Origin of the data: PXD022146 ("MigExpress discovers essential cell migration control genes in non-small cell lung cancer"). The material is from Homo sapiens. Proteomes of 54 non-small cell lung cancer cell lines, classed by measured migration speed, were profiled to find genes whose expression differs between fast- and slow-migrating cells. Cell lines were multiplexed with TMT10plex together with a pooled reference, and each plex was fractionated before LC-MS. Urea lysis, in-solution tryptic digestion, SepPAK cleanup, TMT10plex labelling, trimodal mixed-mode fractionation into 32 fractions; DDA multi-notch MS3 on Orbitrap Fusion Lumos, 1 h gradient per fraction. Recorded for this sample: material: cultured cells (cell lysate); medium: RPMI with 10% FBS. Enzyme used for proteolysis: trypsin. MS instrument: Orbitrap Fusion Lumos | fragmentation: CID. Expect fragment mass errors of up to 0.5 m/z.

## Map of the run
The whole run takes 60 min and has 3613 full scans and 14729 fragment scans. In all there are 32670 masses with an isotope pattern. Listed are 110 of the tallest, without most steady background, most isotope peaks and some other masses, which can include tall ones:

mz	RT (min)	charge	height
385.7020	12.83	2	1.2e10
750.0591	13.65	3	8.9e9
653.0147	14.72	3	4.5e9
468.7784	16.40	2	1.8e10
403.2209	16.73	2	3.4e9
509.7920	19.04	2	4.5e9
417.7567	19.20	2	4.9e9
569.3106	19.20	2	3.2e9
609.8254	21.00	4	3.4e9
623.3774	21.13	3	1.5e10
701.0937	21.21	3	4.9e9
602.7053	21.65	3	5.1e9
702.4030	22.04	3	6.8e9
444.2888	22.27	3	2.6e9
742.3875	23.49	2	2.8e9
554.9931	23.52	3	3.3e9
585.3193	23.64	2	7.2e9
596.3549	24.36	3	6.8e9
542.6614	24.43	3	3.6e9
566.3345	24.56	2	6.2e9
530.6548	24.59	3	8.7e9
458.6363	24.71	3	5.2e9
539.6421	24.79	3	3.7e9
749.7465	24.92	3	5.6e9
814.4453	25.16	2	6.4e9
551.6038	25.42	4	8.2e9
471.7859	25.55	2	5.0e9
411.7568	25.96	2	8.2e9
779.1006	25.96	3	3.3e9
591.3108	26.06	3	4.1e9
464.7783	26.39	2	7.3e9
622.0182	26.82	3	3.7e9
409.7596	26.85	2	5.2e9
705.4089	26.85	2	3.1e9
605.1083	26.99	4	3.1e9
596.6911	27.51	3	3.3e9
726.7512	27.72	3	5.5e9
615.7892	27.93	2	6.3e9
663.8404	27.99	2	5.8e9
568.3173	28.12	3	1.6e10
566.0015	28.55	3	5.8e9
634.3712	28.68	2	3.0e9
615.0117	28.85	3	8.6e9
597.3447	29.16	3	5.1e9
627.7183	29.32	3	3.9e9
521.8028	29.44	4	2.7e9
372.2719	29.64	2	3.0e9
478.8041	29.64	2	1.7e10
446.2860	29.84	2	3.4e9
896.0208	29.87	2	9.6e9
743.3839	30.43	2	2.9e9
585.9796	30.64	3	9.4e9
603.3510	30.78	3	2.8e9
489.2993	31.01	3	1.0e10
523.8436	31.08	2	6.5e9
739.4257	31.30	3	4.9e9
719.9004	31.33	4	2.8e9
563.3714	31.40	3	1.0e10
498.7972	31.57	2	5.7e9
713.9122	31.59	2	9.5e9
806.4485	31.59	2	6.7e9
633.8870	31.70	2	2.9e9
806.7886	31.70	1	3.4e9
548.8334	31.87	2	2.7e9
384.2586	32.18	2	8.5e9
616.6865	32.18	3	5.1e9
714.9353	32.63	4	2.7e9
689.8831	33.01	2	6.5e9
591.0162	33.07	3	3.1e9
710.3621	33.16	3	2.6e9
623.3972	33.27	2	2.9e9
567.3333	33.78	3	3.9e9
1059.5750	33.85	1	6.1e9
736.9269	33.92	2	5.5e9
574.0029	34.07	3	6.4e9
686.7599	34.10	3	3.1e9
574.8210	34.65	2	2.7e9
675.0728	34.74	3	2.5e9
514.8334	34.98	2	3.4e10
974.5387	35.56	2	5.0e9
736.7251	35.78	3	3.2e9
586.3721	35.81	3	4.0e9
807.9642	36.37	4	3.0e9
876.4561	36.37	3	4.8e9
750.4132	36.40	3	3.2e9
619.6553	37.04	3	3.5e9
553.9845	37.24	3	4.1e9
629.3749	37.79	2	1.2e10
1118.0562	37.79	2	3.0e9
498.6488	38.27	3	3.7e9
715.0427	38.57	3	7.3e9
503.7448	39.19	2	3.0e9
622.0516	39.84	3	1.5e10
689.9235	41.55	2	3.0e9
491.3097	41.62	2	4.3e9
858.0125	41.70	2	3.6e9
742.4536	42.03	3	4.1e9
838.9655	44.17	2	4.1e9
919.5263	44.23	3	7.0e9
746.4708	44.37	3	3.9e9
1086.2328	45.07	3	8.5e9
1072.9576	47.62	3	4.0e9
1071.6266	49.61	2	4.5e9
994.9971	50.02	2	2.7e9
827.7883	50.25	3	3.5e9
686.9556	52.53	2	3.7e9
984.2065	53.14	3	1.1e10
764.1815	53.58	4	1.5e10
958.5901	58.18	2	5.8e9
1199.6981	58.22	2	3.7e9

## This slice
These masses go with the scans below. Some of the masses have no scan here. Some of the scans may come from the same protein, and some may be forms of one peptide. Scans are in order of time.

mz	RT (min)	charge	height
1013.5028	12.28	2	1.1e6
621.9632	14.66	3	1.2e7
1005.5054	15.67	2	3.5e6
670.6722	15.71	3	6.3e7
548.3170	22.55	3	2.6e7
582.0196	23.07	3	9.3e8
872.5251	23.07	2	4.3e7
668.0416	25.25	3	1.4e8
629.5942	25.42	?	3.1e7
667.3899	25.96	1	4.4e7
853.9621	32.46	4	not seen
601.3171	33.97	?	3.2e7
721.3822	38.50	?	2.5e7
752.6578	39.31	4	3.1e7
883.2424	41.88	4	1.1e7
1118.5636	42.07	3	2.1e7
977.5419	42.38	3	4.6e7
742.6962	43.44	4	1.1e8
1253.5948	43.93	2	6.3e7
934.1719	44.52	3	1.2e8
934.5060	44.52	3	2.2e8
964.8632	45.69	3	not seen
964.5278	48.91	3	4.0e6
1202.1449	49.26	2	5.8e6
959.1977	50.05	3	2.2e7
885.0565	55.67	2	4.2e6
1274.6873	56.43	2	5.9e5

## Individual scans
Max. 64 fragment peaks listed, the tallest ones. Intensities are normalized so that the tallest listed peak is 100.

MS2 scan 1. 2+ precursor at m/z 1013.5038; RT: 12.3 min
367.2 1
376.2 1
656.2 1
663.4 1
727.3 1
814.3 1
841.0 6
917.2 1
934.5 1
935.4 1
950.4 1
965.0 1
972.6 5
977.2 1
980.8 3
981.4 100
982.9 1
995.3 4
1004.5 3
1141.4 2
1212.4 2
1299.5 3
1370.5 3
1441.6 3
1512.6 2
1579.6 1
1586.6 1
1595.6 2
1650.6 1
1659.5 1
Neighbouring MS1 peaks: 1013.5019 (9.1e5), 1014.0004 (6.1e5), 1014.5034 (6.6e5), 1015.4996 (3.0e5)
Call: [+229.1629]-HM[+15.9949]AAASAEC[+57.0215]QNYAK[+229.1629] - fairly high, 90%
From: Ribosome-binding protein 1 (RRBP1, Q9P2E9)
Assigned peaks: y6-NH3 at 995.3, y9 at 1299.5, y10 at 1370.5, y11 at 1441.6, precursor-H2O++ at 1004.5, y12 at 1512.6, y1 at 376.2, b13 at 1650.6, b12 at 1579.6, b4 at 656.2, b5 at 727.3, b6 at 814.3

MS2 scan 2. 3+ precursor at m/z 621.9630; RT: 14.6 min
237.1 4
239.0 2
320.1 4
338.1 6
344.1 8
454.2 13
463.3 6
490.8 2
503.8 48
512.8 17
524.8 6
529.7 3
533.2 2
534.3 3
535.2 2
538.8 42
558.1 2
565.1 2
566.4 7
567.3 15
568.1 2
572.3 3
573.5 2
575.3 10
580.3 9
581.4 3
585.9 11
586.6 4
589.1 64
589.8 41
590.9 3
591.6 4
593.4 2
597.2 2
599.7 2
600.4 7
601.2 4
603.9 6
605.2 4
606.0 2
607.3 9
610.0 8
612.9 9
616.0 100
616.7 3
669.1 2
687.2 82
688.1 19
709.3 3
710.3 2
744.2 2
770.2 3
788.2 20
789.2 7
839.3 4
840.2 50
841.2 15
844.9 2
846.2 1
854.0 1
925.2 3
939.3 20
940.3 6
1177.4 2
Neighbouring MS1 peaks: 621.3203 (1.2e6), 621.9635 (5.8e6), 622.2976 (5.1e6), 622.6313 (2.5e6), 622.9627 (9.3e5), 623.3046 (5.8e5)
Call: [+229.1629]-TAYC[+57.0215]DVHTPPGC[+57.0215]TR - fairly high, 90%
From: Bromodomain-containing protein 1 (BRD1, O95696)
Assigned peaks: precursor-H2O+++ at 616.0, y6 at 687.2, b8++ at 589.1, b5 at 840.2, y9-H2O++ at 503.8, b7++ at 538.8, y7 at 788.2, b6 at 939.3, y6 13C at 688.1, y9++ at 512.8, b5 13C at 841.2, y8-H2O++ at 454.2, b8-H2O++ at 580.3, y6++ at 344.1, y7 13C at 789.2, b6 13C at 940.3, y8++ at 463.3, b7-H2O++ at 529.7, y8 at 925.2, b3 at 565.1, b8 at 1177.4

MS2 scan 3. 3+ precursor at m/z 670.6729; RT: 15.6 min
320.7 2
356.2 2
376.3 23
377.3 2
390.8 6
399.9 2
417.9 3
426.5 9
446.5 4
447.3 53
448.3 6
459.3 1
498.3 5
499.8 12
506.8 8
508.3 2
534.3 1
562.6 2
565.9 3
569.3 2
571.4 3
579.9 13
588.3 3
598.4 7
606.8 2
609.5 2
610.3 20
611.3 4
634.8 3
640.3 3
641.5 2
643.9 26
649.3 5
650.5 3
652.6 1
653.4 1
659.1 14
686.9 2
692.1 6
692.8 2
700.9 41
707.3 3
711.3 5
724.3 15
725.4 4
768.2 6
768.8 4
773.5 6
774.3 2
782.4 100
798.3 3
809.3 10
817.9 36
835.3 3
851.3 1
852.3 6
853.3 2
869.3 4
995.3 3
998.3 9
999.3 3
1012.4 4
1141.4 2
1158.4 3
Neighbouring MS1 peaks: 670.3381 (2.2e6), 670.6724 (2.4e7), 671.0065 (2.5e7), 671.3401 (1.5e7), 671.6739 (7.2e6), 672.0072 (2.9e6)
Against scan 1, the neutral mass is about 16.00 Da lighter. Shared peaks include scan 1's y1. Moved by the same mass: scan 1's b4 to 640.3, b5 to 711.3, b6 to 798.3.
Call: [+229.1629]-HMAAASAEC[+57.0215]QNYAK[+229.1629] - high, 99%
From: Ribosome-binding protein 1 (RRBP1, Q9P2E9)
Assigned peaks: b12++ at 782.4, y2 at 447.3, b11++ at 700.9, b13++ at 817.9, b10++ at 643.9, y1 at 376.3, y3 at 610.3, y4 at 724.3, b9++ at 579.9, b8++ at 499.8, b13-NH3++ or b13-H2O++ at 809.3, b8 at 998.3, y6++ at 506.8, y2 13C at 448.3, y5 at 852.3, b2 at 498.3, b5 at 711.3, y3 13C at 611.3, y6 at 1012.4, b7 at 869.3, y4 13C at 725.4, b6 at 798.3, b9 at 1158.4, y4-NH3 at 707.3, b4 at 640.3, b8 13C at 999.3, b5++ at 356.2, b6++ at 399.9, y1 13C at 377.3, y5 13C at 853.3

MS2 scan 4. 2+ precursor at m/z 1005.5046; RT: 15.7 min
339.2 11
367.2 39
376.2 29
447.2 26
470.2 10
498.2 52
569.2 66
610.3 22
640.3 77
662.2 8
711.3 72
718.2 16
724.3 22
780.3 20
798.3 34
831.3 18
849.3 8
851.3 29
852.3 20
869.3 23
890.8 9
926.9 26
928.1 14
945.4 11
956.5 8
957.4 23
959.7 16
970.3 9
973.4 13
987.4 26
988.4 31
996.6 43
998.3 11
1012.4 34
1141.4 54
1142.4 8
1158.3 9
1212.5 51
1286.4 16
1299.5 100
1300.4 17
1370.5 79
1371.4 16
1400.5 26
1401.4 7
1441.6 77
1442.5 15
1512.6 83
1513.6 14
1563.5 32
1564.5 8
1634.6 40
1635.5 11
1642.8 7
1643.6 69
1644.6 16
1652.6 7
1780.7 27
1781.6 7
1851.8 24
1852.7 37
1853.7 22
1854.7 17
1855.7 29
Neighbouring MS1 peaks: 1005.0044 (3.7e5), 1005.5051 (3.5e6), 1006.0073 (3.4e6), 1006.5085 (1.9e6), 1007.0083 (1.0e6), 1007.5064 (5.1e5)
Same neutral mass as scan 3, at another charge and at about the same time. The peaks in common include scan 3's b8, b9, y1, y2, y3, y4, y5 and y6.
Call: [+229.1629]-HMAAASAEC[+57.0215]QNYAK[+229.1629] - high, 99%
From: Ribosome-binding protein 1 (RRBP1, Q9P2E9)
Assigned peaks: y9 at 1299.5, y12 at 1512.6, y10 at 1370.5, y11 at 1441.6, b4 at 640.3, b5 at 711.3, y13 at 1643.6, b3 at 569.2, y7 at 1141.4, b2 at 498.2, y8 at 1212.5, precursor-H2O++ at 996.6, b13 at 1634.6, b1 at 367.2, y6 at 1012.4, b6 at 798.3, b12 at 1563.5, y1 at 376.2, b7-H2O at 851.3, b11 at 1400.5, y2 at 447.2, b7 at 869.3, y3 at 610.3, y4 at 724.3, b6-H2O at 780.3, y5 at 852.3, y9 13C at 1300.4, b10 at 1286.4, y13 13C at 1644.6, y10 13C at 1371.4, y11 13C at 1442.5, y12 13C at 1513.6, a1 at 339.2, b8 at 998.3, b13 13C at 1635.5, a2 at 470.2, b9 at 1158.3, b12 13C at 1564.5, y7 13C at 1142.4, b11 13C at 1401.4

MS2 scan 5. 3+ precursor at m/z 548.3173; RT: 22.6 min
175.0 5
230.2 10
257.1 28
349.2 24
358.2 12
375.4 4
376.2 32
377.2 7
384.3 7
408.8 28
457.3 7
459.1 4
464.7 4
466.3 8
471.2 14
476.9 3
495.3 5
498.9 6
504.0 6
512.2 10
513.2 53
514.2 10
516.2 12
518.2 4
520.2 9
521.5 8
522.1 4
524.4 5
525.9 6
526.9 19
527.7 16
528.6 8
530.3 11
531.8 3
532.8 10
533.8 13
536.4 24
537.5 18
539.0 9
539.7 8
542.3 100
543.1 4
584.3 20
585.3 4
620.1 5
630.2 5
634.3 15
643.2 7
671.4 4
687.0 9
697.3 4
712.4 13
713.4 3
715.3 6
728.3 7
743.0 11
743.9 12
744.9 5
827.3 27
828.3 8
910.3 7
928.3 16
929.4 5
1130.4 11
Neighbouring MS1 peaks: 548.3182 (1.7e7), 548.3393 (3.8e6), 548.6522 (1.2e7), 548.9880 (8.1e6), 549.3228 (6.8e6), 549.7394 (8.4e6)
Call: [+229.1629]-AGIIQDTW[+15.9949]HK[+229.1629] - fairly high, 90%
From: Ribosome-binding protein 1 (RRBP1, Q9P2E9)
Assigned peaks: precursor-H2O+++ at 542.3, y2 at 513.2, y1 at 376.2, y2++ at 257.1, y4++ at 408.8, b6 at 827.3, b4 at 584.3, b7 at 928.3, b9++ or y8-H2O++ at 634.3, b3 at 471.2, b5 at 712.4, y6++ at 530.3, b8 at 1130.4, y2 13C at 514.2, y5++ at 466.3, b6 13C at 828.3, y8++ at 643.2, y1 13C at 377.2, y3 at 715.3, b7 13C at 929.4, y2-H2O at 495.3, y3-H2O at 697.3, b4 13C at 585.3, b7++ at 464.7, b5 13C at 713.4

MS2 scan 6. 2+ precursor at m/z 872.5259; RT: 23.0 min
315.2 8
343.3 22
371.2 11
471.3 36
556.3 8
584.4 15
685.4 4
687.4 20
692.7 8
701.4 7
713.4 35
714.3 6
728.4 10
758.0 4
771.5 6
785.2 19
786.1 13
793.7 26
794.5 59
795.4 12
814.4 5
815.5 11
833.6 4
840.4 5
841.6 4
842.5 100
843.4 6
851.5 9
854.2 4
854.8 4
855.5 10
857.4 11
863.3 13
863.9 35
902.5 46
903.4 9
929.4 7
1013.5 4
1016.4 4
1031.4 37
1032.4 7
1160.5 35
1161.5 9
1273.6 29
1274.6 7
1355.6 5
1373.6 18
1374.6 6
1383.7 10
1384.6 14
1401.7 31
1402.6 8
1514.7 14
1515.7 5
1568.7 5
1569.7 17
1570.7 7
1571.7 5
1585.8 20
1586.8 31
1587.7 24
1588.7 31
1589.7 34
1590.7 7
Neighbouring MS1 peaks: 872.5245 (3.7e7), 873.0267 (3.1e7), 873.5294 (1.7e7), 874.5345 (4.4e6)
Call: [+229.1629]-LQIEESSK[+229.1629]PVR - high, 99%
From: General transcription factor IIF subunit 2 (GTF2F2, P13984)
Assigned peaks: b5 at 842.5, y6 at 902.5, y7 at 1031.4, b2 at 471.3, y8 at 1160.5, b4 at 713.4, y10 at 1401.7, y9 at 1273.6, b1 at 343.3, b8++ at 687.4, b8 at 1373.6, b10 at 1569.7, b3 at 584.4, y10-NH3 at 1384.6, precursor-H2O++ at 863.3, y5 at 815.5, y3 at 371.2, y10-H2O at 1383.7, y4 at 728.4, y6 13C at 903.4, y8 13C at 1161.5, a1 at 315.2, y10 13C at 1402.6, a3 at 556.3, y7 13C at 1032.4, b10 13C at 1570.7, y9 13C at 1274.6, b6 at 929.4, y10++ at 701.4, b4 13C at 714.3, b5 13C at 843.4, b8 13C at 1374.6, a5 at 814.4, b8-H2O at 1355.6, b7 at 1016.4, a4 at 685.4, y7-H2O at 1013.5

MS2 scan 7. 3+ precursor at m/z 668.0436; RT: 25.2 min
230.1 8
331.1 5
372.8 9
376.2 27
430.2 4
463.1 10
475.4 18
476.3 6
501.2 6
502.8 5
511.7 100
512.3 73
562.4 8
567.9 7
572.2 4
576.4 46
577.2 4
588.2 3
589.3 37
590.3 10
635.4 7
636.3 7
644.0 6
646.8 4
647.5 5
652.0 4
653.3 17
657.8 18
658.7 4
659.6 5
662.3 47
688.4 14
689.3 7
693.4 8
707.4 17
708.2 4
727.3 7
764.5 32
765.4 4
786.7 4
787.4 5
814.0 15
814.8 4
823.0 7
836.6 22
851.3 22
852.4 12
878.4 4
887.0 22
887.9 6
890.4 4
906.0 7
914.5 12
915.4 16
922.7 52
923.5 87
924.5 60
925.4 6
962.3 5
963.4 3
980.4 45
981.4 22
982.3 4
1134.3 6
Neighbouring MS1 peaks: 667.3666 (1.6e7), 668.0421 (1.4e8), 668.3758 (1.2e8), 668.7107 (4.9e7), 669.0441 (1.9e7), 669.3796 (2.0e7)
Call: [+229.1629]-TVASRYDEYVNVK[+229.1629] - high, 99%
From: Programmed cell death 6-interacting protein (PDCD6IP, Q8WUM4)
Assigned peaks: b7++ at 511.7, precursor-H2O+++ at 662.3, b8++ at 576.4, y6 at 980.4, y3 at 589.3, b11++ at 764.5, y1 at 376.2, y12++ at 836.6, y5 at 851.3, y6 13C at 981.4, b9++ at 657.8, y2 at 475.4, b10++ at 707.4, b12++ at 814.0, y4 at 688.4, y5 13C at 852.4, y3 13C at 590.3, b5++ at 372.8, y4 13C at 689.3, b5-NH3 at 727.3, b3 at 501.2, y2 13C at 476.3, b1 at 331.1, b2 at 430.2, y3-NH3 at 572.2, b4 at 588.2

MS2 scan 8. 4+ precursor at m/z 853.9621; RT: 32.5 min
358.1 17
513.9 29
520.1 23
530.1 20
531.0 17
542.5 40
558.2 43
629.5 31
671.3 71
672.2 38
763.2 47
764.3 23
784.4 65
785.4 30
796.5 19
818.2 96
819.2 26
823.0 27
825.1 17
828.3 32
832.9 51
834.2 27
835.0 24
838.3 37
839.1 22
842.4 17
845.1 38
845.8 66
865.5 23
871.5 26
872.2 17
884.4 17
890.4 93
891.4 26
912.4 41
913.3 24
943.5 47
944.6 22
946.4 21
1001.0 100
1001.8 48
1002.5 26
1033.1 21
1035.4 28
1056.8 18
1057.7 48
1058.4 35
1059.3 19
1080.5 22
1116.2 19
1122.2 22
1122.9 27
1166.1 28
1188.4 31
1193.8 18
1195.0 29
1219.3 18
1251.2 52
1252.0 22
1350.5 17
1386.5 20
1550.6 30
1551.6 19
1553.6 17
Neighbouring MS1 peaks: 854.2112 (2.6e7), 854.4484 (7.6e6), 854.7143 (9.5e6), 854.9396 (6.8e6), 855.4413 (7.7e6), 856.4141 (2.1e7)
Call: [+229.1629]-SQILIQNGSEIDC[+57.0215]ADK[+229.1629]FGNTPLHVAAR - high, 99%
From: Serine/threonine-protein phosphatase 6 regulatory ankyrin repeat subunit C (ANKRD52, Q8NB46)
Assigned peaks: y16++ at 1001.0, b4 at 671.3, b5 at 784.4, y21++ at 1251.2, y17++ at 1057.7, y15++ at 943.5, y7 at 763.2, b3 at 558.2, b6 at 912.4, b4 13C at 672.2, y13++ at 828.3, y15+++ at 629.5, b5 13C at 785.4, y10 at 1035.4, b6 13C at 913.3, y7 13C at 764.3, y18++ at 1122.2, y26+++ or b24+++ at 1033.1, b16++ at 1116.2, y20+++ at 796.5, y20++ at 1193.8, a6 at 884.4

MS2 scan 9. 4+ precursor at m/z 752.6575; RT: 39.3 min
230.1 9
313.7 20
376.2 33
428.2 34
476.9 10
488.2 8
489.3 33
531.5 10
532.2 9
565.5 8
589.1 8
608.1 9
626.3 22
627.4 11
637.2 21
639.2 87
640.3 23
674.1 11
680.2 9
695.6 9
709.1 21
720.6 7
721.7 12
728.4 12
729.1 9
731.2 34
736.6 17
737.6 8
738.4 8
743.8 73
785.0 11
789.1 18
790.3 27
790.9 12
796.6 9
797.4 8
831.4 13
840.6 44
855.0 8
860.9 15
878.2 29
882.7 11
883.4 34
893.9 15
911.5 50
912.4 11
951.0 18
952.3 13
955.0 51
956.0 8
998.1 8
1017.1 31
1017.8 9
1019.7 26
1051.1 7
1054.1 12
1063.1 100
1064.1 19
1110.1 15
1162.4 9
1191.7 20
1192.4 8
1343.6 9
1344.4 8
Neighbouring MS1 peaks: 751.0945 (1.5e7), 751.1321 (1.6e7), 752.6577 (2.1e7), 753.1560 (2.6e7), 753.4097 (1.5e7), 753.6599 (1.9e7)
Call: [+229.1629]-VVPNPFSESGGDMK[+229.1629]EWYHIK[+229.1629] - high, 99%
From: DNA ligase 3 (LIG3, P49916)
Assigned peaks: y14++ at 1063.1, b4 at 639.2, y12++ at 955.0, y11++ at 911.5, b18+++ at 840.6, b2 at 428.2, b6 or y10++ at 883.4, y1 at 376.2, y2 at 489.3, b15++ at 1017.1, b19+++ at 878.2, y13++ at 1019.7, b4 13C at 640.3, y3 at 626.3, y12+++ at 637.2, y14+++ at 709.1, b17++ at 1191.7, y3++ at 313.7, y18+++ at 860.9, b16++ at 1110.1, y19+++ at 893.9, b14++ at 952.3, y14-H2O++ at 1054.1, y3 13C at 627.4, y13+++ at 680.2, y5++ at 488.2, y10+++ at 589.1

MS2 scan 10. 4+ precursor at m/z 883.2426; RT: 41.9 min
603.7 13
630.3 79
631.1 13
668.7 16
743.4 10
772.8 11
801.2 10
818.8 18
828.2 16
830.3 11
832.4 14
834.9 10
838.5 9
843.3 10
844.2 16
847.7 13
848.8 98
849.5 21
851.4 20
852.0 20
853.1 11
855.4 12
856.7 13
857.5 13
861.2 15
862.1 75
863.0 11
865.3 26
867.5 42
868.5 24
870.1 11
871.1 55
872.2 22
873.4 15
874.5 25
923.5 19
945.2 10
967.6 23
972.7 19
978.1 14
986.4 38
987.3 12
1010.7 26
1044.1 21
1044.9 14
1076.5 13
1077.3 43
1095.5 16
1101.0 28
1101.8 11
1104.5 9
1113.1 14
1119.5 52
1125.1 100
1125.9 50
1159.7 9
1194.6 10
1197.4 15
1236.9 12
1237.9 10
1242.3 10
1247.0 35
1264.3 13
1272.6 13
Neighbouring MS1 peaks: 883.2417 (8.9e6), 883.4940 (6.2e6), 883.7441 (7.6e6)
Call: [+229.1629]-AVTELNEPLSNEDRNLLSVAYK[+229.1629]NVVGAR - high, 99%
From: 14-3-3 protein eta (YWHAH, Q04917)
Assigned peaks: y21+++ at 848.8, b4 at 630.3, b27+++ at 1119.5, y27+++ at 1077.3, y14++ at 867.5, b7 at 986.4, y7 at 972.7, b18++ at 1113.1, y21++ at 1272.6, b6 at 857.5, b7 13C at 987.3, b5 at 743.4, y15++ at 945.2

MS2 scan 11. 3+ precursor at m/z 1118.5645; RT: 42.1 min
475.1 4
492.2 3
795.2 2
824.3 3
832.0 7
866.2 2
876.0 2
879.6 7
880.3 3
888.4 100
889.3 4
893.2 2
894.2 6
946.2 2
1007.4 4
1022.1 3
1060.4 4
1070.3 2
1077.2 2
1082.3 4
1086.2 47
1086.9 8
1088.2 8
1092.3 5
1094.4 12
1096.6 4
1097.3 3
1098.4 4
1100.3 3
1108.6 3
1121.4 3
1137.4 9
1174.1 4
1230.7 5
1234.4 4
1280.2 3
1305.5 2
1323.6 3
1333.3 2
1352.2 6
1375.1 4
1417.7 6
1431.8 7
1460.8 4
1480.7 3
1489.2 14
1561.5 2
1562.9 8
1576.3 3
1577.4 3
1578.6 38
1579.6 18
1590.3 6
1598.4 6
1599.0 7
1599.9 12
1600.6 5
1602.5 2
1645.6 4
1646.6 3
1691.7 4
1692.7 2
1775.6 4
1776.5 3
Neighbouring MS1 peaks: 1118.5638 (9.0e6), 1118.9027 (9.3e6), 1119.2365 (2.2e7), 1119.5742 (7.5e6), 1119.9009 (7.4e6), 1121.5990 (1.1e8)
Call: [+229.1629]-FGGC[+57.0215]GSVLNIASADLPNTGRPFQC[+57.0215]IPGYR - high, 99%
From: tRNA-specific adenosine deaminase 2 (ADAT2, Q7Z6V5)
Assigned peaks: y15++ at 888.4, b14 at 1578.6, b14 13C at 1579.6, y28++ at 1489.2, y9 at 1137.4, y14++ at 832.0, y25++ at 1352.2, b28++ at 1590.3, b7 at 894.2, b10 at 1234.4, y21++ at 1174.1, b15 at 1691.7, b8 at 1007.4, b24++ at 1375.1, y27++ at 1460.8, y15 at 1775.6, y19++ at 1060.4, y4-NH3 at 475.1, b9 at 1121.4, y4 at 492.2, y24++ at 1323.6, y15 13C at 1776.5, y23++ at 1280.2, y7 at 893.2, b11 at 1305.5, b15 13C at 1692.7, b6 at 795.2

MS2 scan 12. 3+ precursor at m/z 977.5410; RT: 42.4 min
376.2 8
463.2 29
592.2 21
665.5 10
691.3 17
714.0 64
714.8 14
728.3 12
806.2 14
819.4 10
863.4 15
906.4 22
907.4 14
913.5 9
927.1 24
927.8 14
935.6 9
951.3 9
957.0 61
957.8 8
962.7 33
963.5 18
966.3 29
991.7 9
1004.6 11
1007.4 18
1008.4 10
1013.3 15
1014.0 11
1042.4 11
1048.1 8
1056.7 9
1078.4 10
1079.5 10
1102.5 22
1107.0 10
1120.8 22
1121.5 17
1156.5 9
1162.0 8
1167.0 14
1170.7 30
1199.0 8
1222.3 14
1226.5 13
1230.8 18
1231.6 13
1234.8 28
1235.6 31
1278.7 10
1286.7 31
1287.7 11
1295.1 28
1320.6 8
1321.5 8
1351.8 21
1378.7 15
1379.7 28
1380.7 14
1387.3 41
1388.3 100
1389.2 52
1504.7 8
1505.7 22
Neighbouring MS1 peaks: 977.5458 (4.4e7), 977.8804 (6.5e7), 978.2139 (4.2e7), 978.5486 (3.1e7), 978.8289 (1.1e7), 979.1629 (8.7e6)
Call: [+229.1629]-LQQENSILRDALNQATSQVESK[+229.1629] - high, 99%
From: Ribosome-binding protein 1 (RRBP1, Q9P2E9)
Assigned peaks: b10++ at 714.0, b15++ at 962.7, y2 at 463.2, b20++ at 1234.8, y21++ at 1295.1, b14++ at 927.1, y6 at 906.4, y18++ at 1102.5, b18++ at 1120.8, y3 at 592.2, y20++ at 1230.8, y7 at 1007.4, y4 at 691.3, b13++ or y21+++ at 863.4, b16++ at 1013.3, y19++ at 1167.0, y6 13C at 907.4, b4 at 728.3, b7 at 1042.4, y7 13C at 1008.4, y8 at 1078.4, y5 at 819.4, b17++ at 1056.7, y1 at 376.2, y10 at 1320.6, y10 13C at 1321.5, y12 at 1504.7

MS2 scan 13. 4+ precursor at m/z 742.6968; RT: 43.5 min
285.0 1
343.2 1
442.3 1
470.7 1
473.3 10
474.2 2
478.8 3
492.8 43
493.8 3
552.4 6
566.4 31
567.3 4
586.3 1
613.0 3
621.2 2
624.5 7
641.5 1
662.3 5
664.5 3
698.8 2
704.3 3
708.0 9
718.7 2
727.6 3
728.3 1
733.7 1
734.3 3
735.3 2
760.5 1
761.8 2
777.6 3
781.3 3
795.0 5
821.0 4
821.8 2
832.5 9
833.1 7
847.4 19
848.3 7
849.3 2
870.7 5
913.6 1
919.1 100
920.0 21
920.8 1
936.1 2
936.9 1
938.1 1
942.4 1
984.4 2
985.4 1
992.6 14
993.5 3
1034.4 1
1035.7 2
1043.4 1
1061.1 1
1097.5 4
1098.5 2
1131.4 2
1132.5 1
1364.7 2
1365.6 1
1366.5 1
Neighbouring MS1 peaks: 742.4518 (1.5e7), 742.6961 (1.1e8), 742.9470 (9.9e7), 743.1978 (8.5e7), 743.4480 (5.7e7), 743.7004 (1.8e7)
Call: [+229.1629]-DLYLIHFPVSVK[+229.1629]PGEEVIPK[+229.1629] - high, 99%
From: Aldo-keto reductase family 1 member C1 (AKR1C1, Q04828) (or a close relative)
Assigned peaks: y13++ at 919.1, b6++ at 492.8, b7++ at 566.4, b5 at 847.4, y14++ at 992.6, y2 at 473.3, b18+++ at 832.5, b10++ or y15+++ at 708.0, b5 13C at 848.3, y14+++ at 662.3, y12++ at 870.7, y11++ at 821.0, y8 at 1097.5, b4 at 734.3, b9++ at 664.5, y13+++ at 613.0, y10++ at 777.6, b7 at 1131.4, y2 13C at 474.2, y8 13C at 1098.5, b4 13C at 735.3, b7 13C at 1132.5

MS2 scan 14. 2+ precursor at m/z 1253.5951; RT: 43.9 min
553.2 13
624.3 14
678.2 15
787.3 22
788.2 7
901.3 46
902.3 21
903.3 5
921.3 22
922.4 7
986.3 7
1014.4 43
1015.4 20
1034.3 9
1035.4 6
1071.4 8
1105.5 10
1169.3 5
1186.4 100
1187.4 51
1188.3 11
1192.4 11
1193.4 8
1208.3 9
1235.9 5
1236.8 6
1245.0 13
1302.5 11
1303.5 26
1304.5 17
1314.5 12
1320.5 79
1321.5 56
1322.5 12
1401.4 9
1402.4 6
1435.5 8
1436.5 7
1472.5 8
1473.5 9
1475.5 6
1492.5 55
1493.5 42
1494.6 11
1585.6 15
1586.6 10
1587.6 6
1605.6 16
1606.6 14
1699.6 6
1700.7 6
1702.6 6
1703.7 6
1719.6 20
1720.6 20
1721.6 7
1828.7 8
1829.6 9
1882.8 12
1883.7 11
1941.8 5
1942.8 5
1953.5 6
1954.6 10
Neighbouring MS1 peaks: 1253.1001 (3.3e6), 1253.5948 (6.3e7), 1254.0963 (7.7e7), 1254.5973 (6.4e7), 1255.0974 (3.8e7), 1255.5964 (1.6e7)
Call: [+229.1629]-YC[+57.0215]AYNIGDQSAINELMQMR - high, 99%
From: Signal recognition particle subunit SRP68 (SRP68, Q9UHB9)
Assigned peaks: b8 at 1186.4, y11 at 1320.5, y11 13C at 1321.5, y13 at 1492.5, b8 13C at 1187.4, b5 at 901.3, b6 at 1014.4, y13 13C at 1493.5, y11-NH3 at 1303.5, y7 at 921.3, b4 at 787.3, b5 13C at 902.3, y15 13C at 1720.6, y15 at 1719.6, b6 13C at 1015.4, y11-NH3 13C at 1304.5, y14 at 1605.6, y5 at 678.2, b12 at 1585.6, y14 13C at 1606.6, b3 at 624.3, b2 at 553.2, b9 at 1314.5, y16 at 1882.8, y16 13C at 1883.7, y10 at 1192.4, y11-H2O at 1302.5, b12 13C at 1586.6, y9 at 1105.5, b11 13C at 1473.5, y8 at 1034.3, b14 13C at 1829.6, b10 at 1401.4, b11 at 1472.5, b14 at 1828.7, y10 13C at 1193.4, y12 at 1435.5, b7 at 1071.4, y12 13C at 1436.5, b4 13C at 788.2, a6 at 986.3, y7 13C at 922.4, b13 13C at 1700.7, y15-NH3 13C at 1703.7, b13 at 1699.6, y15-NH3 at 1702.6, b10 13C at 1402.4, y13-NH3 at 1475.5, y8 13C at 1035.4, b15 13C at 1942.8, b8-NH3 at 1169.3, b15 at 1941.8

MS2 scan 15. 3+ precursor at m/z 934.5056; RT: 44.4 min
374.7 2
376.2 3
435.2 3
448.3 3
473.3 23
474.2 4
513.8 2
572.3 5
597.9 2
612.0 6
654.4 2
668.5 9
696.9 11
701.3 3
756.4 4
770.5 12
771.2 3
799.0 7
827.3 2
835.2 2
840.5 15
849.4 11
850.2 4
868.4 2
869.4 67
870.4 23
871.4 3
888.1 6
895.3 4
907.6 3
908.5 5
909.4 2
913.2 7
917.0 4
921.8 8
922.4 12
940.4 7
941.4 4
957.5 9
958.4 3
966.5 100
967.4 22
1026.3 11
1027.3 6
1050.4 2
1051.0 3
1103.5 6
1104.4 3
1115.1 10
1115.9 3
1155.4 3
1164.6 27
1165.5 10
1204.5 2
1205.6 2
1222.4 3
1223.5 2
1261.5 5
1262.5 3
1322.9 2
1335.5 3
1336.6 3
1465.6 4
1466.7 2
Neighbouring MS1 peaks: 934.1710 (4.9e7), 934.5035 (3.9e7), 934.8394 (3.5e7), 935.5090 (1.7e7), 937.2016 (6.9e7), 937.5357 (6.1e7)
Call: [+229.1629]-LN[-17.0265]DGHFMPVLGFGTYAPAEVPK[+229.1629] - very low, 35%
From: Aldo-keto reductase family 1 member C1 (AKR1C1, Q04828) (or a close relative), if the peptide is right
Assigned peaks: b16++ at 966.5, y6 at 869.4, y2 at 473.3, y6 13C at 870.4, b12++ at 770.5, y7-H2O or b15-H2O++ at 922.4, y19-H2O++ or b19++ at 1115.1, b10++ at 668.5, y7 at 940.4, y8 at 1103.5, y15++ at 888.1, y3 at 572.3, y10 at 1261.5, y2 13C at 474.2, y12 at 1465.6, y7 13C at 941.4, y10 13C at 1262.5, b18++ at 1051.0, y8 13C at 1104.4, y4 at 701.3, y1 at 376.2, y6++ at 435.2, y12 13C at 1466.7

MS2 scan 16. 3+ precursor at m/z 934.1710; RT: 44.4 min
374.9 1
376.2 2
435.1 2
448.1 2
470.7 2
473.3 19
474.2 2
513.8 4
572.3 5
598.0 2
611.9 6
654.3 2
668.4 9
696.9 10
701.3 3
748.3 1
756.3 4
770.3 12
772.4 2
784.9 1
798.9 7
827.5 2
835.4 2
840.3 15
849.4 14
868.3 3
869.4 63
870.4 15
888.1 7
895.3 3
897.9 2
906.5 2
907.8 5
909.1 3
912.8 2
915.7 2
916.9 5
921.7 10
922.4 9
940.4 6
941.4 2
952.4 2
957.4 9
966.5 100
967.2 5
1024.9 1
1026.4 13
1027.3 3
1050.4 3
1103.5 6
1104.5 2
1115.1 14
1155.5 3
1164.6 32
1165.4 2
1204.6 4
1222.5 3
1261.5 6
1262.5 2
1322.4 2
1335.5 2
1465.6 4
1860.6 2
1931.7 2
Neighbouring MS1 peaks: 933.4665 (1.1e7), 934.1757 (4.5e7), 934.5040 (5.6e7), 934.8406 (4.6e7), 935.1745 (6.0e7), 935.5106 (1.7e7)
Call: [+229.1629]-LND[-18.0106]GHFMPVLGFGTYAPAEVPK[+229.1629] - fairly high, 85%
From: Aldo-keto reductase family 1 member C1 (AKR1C1, Q04828) (or a close relative)
Assigned peaks: b16++ at 966.5, y6 at 869.4, b20++ at 1164.6, y2 at 473.3, b14-H2O++ at 840.3, y6 13C at 870.4, b14++ at 849.4, b19++ or y19-H2O++ at 1115.1, b7 at 1026.4, b12++ at 770.3, b15-H2O++ at 921.7, b11++ at 696.9, b16-H2O++ at 957.4, b10++ at 668.4, y15++ at 888.1, b13++ at 798.9, y8 at 1103.5, b9++ at 611.9, y10 at 1261.5, y7 at 940.4, y3 at 572.3, y12 at 1465.6, b7++ at 513.8, b20-H2O++ at 1155.5, b7 13C at 1027.3, b6 at 895.3, b18++ at 1050.4, y4 at 701.3, b9 at 1222.5, y5 at 772.4, b16 at 1931.7, y6++ at 435.1, y10 13C at 1262.5, y7 13C at 941.4, y8 13C at 1104.5, y2 13C at 474.2

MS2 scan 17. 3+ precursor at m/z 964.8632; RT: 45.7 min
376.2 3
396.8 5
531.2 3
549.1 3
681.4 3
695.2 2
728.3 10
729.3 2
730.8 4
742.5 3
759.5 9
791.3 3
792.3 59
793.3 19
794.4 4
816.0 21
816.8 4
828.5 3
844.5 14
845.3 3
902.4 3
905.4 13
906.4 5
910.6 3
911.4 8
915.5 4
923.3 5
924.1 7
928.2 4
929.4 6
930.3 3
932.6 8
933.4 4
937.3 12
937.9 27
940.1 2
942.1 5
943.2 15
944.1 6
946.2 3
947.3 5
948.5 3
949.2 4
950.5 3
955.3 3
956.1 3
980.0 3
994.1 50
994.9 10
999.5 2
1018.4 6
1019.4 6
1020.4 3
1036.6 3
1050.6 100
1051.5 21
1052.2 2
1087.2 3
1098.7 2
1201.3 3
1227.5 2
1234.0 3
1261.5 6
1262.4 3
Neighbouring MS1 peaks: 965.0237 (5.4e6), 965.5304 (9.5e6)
Call: [+229.1629]-MK[+229.1629]TYDTYVGIGWLIPGM[+15.9949]DK[+229.1629] picked at isotope +1 - fairly high, 90% / [+229.1629]-MK[+229.1629]TYDTYVGIGWLIP[+15.9949]GMDK[+229.1629] picked at isotope +1 - very low, 10%
From: Peptidyl-prolyl cis-trans isomerase FKBP9 (FKBP9, O95302)
Assigned peaks under the best match: b14++ at 1050.6, y5 at 792.3, b13++ at 994.1, b12++ at 937.9, b10++ at 816.0, y5 13C at 793.3, b11++ or y18+++ at 844.5, y6 at 905.4, b9++ at 759.5, y9 at 1261.5, y7 at 1018.4, y6 13C at 906.4, y1 at 376.2, y9 13C at 1262.4, y15++ at 955.3, a3 at 791.3, y4 at 695.2

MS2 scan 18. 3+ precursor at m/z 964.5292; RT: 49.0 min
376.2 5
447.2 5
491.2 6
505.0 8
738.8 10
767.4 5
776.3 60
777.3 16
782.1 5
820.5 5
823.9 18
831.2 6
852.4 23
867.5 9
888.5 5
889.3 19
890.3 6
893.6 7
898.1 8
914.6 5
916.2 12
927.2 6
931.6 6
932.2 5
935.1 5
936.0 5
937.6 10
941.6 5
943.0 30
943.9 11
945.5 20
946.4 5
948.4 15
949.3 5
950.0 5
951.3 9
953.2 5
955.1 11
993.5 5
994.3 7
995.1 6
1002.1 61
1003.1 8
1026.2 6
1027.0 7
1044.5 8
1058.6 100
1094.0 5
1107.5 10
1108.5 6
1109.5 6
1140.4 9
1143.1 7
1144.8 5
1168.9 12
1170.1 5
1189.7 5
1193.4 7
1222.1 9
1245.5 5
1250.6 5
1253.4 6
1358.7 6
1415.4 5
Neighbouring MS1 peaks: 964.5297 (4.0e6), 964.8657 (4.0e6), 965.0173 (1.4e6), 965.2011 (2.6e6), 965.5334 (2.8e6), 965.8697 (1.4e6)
Call: [+229.1629]-M[+15.9949]K[+229.1629]TYDTYVGIGWLIPGMDK[+229.1629] - high, 99%
From: Peptidyl-prolyl cis-trans isomerase FKBP9 (FKBP9, O95302)
Assigned peaks: b14++ at 1058.6, b13++ at 1002.1, y5 at 776.3, b11++ at 852.4, b12++ at 945.5, y6 at 889.3, b10++ at 823.9, y5 13C at 777.3, b15++ at 1107.5, b8++ at 738.8, y2 at 491.2, y10 at 1358.7, y1 at 376.2, b9++ at 767.4

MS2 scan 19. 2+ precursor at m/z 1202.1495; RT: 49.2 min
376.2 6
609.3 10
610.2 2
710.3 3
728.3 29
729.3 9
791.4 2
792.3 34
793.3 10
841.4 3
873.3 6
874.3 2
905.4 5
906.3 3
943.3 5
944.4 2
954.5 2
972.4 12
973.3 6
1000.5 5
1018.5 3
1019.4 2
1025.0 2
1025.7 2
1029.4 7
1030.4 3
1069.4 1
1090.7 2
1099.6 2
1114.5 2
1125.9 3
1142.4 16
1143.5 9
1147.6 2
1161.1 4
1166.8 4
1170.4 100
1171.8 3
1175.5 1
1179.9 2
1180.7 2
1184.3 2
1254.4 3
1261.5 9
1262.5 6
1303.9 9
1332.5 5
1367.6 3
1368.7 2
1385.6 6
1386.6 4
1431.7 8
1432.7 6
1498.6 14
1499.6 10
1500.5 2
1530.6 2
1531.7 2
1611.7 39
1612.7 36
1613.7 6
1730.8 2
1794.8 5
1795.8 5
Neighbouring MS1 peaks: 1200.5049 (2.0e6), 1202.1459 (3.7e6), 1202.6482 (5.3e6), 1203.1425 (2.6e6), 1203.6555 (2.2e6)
Call: [+229.1629]-TYDTYVGIGWLIPGM[+15.9949]DK[+229.1629] - fairly high, 90%
From: Peptidyl-prolyl cis-trans isomerase FKBP9 (FKBP9, O95302)
Assigned peaks: b12 at 1611.7, b12 13C at 1612.7, y5 at 792.3, b8 at 1142.4, b11 at 1498.6, b6 at 972.4, b11 13C at 1499.6, y5 13C at 793.3, b3 at 609.3, y9 at 1261.5, b8 13C at 1143.5, y11 at 1431.7, b7 at 1029.4, y1 at 376.2, y9 13C at 1262.5, b6 13C at 973.3, b5 at 873.3, b10 at 1385.6, y11 13C at 1432.7, y14 at 1794.8, y7-H2O at 1000.5, y6 at 905.4, y14 13C at 1795.8, b10 13C at 1386.6, y7 at 1018.5, b4 at 710.3, b10-H2O at 1367.6, y6 13C at 906.3, b7 13C at 1030.4, y12 at 1530.6, b5 13C at 874.3, b10-H2O 13C at 1368.7, b3 13C at 610.2, y7 13C at 1019.4, b6-H2O at 954.5, y12 13C at 1531.7

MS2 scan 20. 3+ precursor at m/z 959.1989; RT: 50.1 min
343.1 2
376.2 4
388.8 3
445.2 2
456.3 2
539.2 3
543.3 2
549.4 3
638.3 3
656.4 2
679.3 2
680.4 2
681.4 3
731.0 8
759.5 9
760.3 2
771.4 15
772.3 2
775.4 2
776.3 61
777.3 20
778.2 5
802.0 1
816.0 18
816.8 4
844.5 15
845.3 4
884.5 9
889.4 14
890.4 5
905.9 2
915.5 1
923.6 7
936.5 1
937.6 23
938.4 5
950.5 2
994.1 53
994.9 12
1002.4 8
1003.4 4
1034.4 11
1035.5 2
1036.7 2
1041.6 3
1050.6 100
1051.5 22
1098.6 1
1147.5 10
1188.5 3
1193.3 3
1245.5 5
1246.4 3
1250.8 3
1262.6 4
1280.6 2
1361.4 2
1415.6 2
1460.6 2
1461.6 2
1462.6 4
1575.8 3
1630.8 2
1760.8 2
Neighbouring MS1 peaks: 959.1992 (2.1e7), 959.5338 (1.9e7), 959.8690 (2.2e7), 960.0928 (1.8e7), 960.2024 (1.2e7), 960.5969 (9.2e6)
Relative to scan 18, the neutral mass is about 15.99 Da lighter. Shared peaks include that scan's y1, y5 and y6. Shifted by that mass, divided by the ion's charge: that scan's b8++ to 731.0, b9++ to 759.5, b10++ to 816.0, b11++ to 844.5, b12++ to 937.6.
Call: [+229.1629]-MK[+229.1629]TYDTYVGIGWLIPGMDK[+229.1629] - high, 99%
From: Peptidyl-prolyl cis-trans isomerase FKBP9 (FKBP9, O95302)
Assigned peaks: b14++ at 1050.6, y5 at 776.3, b13++ at 994.1, b12++ at 937.6, y5 13C at 777.3, b10++ at 816.0, b11++ at 844.5, y6 at 889.4, b9++ at 759.5, y7 at 1002.4, b8++ at 731.0, y9 at 1245.5, y6 13C at 890.4, y1 at 376.2, y7 13C at 1003.4, y9 13C at 1246.4, y8 at 1188.5, b5++ at 549.4, y5++ at 388.8, b7++ at 681.4, b14-H2O++ at 1041.6, b18++ at 1250.8, b8 at 1460.6, y4 at 679.3, b10 at 1630.8, b8 13C at 1461.6

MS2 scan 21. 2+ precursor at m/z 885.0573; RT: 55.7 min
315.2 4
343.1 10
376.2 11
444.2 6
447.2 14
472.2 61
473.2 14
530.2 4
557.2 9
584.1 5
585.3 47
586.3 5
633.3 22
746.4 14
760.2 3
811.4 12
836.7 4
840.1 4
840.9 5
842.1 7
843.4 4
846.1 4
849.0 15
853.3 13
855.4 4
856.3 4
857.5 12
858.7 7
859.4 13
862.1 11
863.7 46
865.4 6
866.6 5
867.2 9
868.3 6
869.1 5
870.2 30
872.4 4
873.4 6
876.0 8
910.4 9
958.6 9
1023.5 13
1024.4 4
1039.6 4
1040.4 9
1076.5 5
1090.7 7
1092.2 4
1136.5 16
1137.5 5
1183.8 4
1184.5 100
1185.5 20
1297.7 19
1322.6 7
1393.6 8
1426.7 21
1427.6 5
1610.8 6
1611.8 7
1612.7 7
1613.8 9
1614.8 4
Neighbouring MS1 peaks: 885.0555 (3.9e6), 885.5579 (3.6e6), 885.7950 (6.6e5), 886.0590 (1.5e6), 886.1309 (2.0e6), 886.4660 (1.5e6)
Call: [+229.1629]-IEIPEVLLWAK[+229.1629] - high, 99%
From: Rap guanine nucleotide exchange factor 1 (RAPGEF1, Q13905)
Assigned peaks: y8 at 1184.5, b2 at 472.2, b3 at 585.3, y3 at 633.3, y10 at 1426.7, y8 13C at 1185.5, y9 at 1297.7, b8 at 1136.5, y4 at 746.4, y2 at 447.2, b2 13C at 473.2, y5 at 859.4, b7 at 1023.5, b5 at 811.4, y1 at 376.2, b1 at 343.1, a3 at 557.2, b6 at 910.4, y6 at 958.6, b10 at 1393.6, precursor-H2O++ at 876.0, b9 at 1322.6, a2 at 444.2, y10 13C at 1427.6, b8 13C at 1137.5, b3 13C at 586.3, a1 at 315.2, b7 13C at 1024.4

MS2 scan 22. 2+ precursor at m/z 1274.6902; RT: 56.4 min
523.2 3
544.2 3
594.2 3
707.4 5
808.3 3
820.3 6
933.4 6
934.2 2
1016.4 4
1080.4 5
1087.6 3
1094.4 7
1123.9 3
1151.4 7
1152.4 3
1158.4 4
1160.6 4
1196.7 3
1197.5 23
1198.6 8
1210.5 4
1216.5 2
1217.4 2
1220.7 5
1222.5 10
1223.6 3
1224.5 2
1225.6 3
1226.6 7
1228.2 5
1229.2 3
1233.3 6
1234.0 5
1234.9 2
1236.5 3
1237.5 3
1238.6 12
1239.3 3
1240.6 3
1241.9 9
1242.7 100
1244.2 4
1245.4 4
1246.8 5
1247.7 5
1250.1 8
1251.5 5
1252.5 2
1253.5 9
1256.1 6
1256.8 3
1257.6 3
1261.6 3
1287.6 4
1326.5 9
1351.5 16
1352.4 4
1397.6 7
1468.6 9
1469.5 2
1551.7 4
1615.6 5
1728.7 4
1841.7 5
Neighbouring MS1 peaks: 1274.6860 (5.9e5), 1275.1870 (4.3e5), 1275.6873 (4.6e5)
Call: [+229.1629]-WQYLLM[+15.9949]AAEPYETIAFK[+229.1629] - high, 99%
From: Splicing factor 3A subunit 2 (SF3A2, Q15428)
Assigned peaks: y8 at 1197.5, b9 at 1351.5, b8 at 1222.5, y9 at 1326.5, y11 at 1468.6, y8 13C at 1198.6, b7 at 1151.4, y10 at 1397.6, b5 at 933.4, b4 at 820.3, b6 at 1080.4, y12 at 1615.6, b13 at 1841.7, y4 at 707.4, b9 13C at 1352.4, y13 at 1728.7, b2 at 544.2, y2 at 523.2, y3 at 594.2, b8 13C at 1223.6, y5 at 808.3, b7 13C at 1152.4, b5 13C at 934.2, y11 13C at 1469.5

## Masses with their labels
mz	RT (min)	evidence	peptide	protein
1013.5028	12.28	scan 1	[+229.1629]-HM[+15.9949]AAASAEC[+57.0215]QNYAK[+229.1629]	RRBP1
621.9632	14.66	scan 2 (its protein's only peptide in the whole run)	[+229.1629]-TAYC[+57.0215]DVHTPPGC[+57.0215]TR	BRD1 (rests on one peptide)
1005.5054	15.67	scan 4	[+229.1629]-HMAAASAEC[+57.0215]QNYAK[+229.1629]	RRBP1
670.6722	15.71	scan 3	[+229.1629]-HMAAASAEC[+57.0215]QNYAK[+229.1629]	RRBP1
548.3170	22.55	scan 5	[+229.1629]-AGIIQDTW[+15.9949]HK[+229.1629]	RRBP1
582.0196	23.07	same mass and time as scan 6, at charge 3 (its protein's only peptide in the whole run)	[+229.1629]-LQIEESSK[+229.1629]PVR	GTF2F2 (rests on one peptide)
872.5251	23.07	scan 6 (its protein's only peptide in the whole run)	[+229.1629]-LQIEESSK[+229.1629]PVR	GTF2F2 (rests on one peptide)
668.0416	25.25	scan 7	[+229.1629]-TVASRYDEYVNVK[+229.1629]	PDCD6IP
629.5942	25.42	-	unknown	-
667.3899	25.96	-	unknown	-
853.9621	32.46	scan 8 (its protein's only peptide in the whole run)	[+229.1629]-SQILIQNGSEIDC[+57.0215]ADK[+229.1629]FGNTPLHVAAR	ANKRD52 (rests on one peptide)
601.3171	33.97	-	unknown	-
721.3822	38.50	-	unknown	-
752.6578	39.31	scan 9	[+229.1629]-VVPNPFSESGGDMK[+229.1629]EWYHIK[+229.1629]	LIG3
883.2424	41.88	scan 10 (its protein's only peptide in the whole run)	[+229.1629]-AVTELNEPLSNEDRNLLSVAYK[+229.1629]NVVGAR	YWHAH (rests on one peptide)
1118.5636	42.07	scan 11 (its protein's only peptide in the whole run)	[+229.1629]-FGGC[+57.0215]GSVLNIASADLPNTGRPFQC[+57.0215]IPGYR	ADAT2 (rests on one peptide)
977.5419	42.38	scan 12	[+229.1629]-LQQENSILRDALNQATSQVESK[+229.1629]	RRBP1
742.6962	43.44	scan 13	[+229.1629]-DLYLIHFPVSVK[+229.1629]PGEEVIPK[+229.1629]	AKR1C1 (or a close relative)
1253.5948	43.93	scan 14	[+229.1629]-YC[+57.0215]AYNIGDQSAINELMQMR	SRP68
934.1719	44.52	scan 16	[+229.1629]-LND[-18.0106]GHFMPVLGFGTYAPAEVPK[+229.1629]	AKR1C1 (or a close relative)
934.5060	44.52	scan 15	[+229.1629]-LN[-17.0265]DGHFMPVLGFGTYAPAEVPK[+229.1629] (only a guess)	AKR1C1 (or a close relative), if the peptide is right
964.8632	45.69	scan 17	[+229.1629]-MK[+229.1629]TYDTYVGIGWLIPGM[+15.9949]DK[+229.1629] picked at isotope +1 (site uncertain)	FKBP9
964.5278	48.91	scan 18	[+229.1629]-M[+15.9949]K[+229.1629]TYDTYVGIGWLIPGMDK[+229.1629]	FKBP9
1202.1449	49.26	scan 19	[+229.1629]-TYDTYVGIGWLIPGM[+15.9949]DK[+229.1629]	FKBP9
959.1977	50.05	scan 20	[+229.1629]-MK[+229.1629]TYDTYVGIGWLIPGMDK[+229.1629]	FKBP9
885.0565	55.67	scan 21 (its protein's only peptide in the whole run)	[+229.1629]-IEIPEVLLWAK[+229.1629]	RAPGEF1 (rests on one peptide)
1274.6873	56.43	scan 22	[+229.1629]-WQYLLM[+15.9949]AAEPYETIAFK[+229.1629]	SF3A2

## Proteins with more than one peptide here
- Scans 1, 3, 4, 5 and 12: 3 peptides of Ribosome-binding protein 1 (RRBP1, Q9P2E9). These scans cover residues 678-687, 798-819 and 1208-1221 of its 1410 residues.
- Scans 13 and 16: 2 peptides of Aldo-keto reductase family 1 member C1 (AKR1C1, Q04828). These scans cover residues 10-31 and 112-131 of its 323 residues. Each could also come from a close relative. Scan 15 may belong here too.
- Scans 17, 18, 19 and 20: 2 peptides of Peptidyl-prolyl cis-trans isomerase FKBP9 (FKBP9, O95302). These scans cover residues 190-208 of its 570 residues.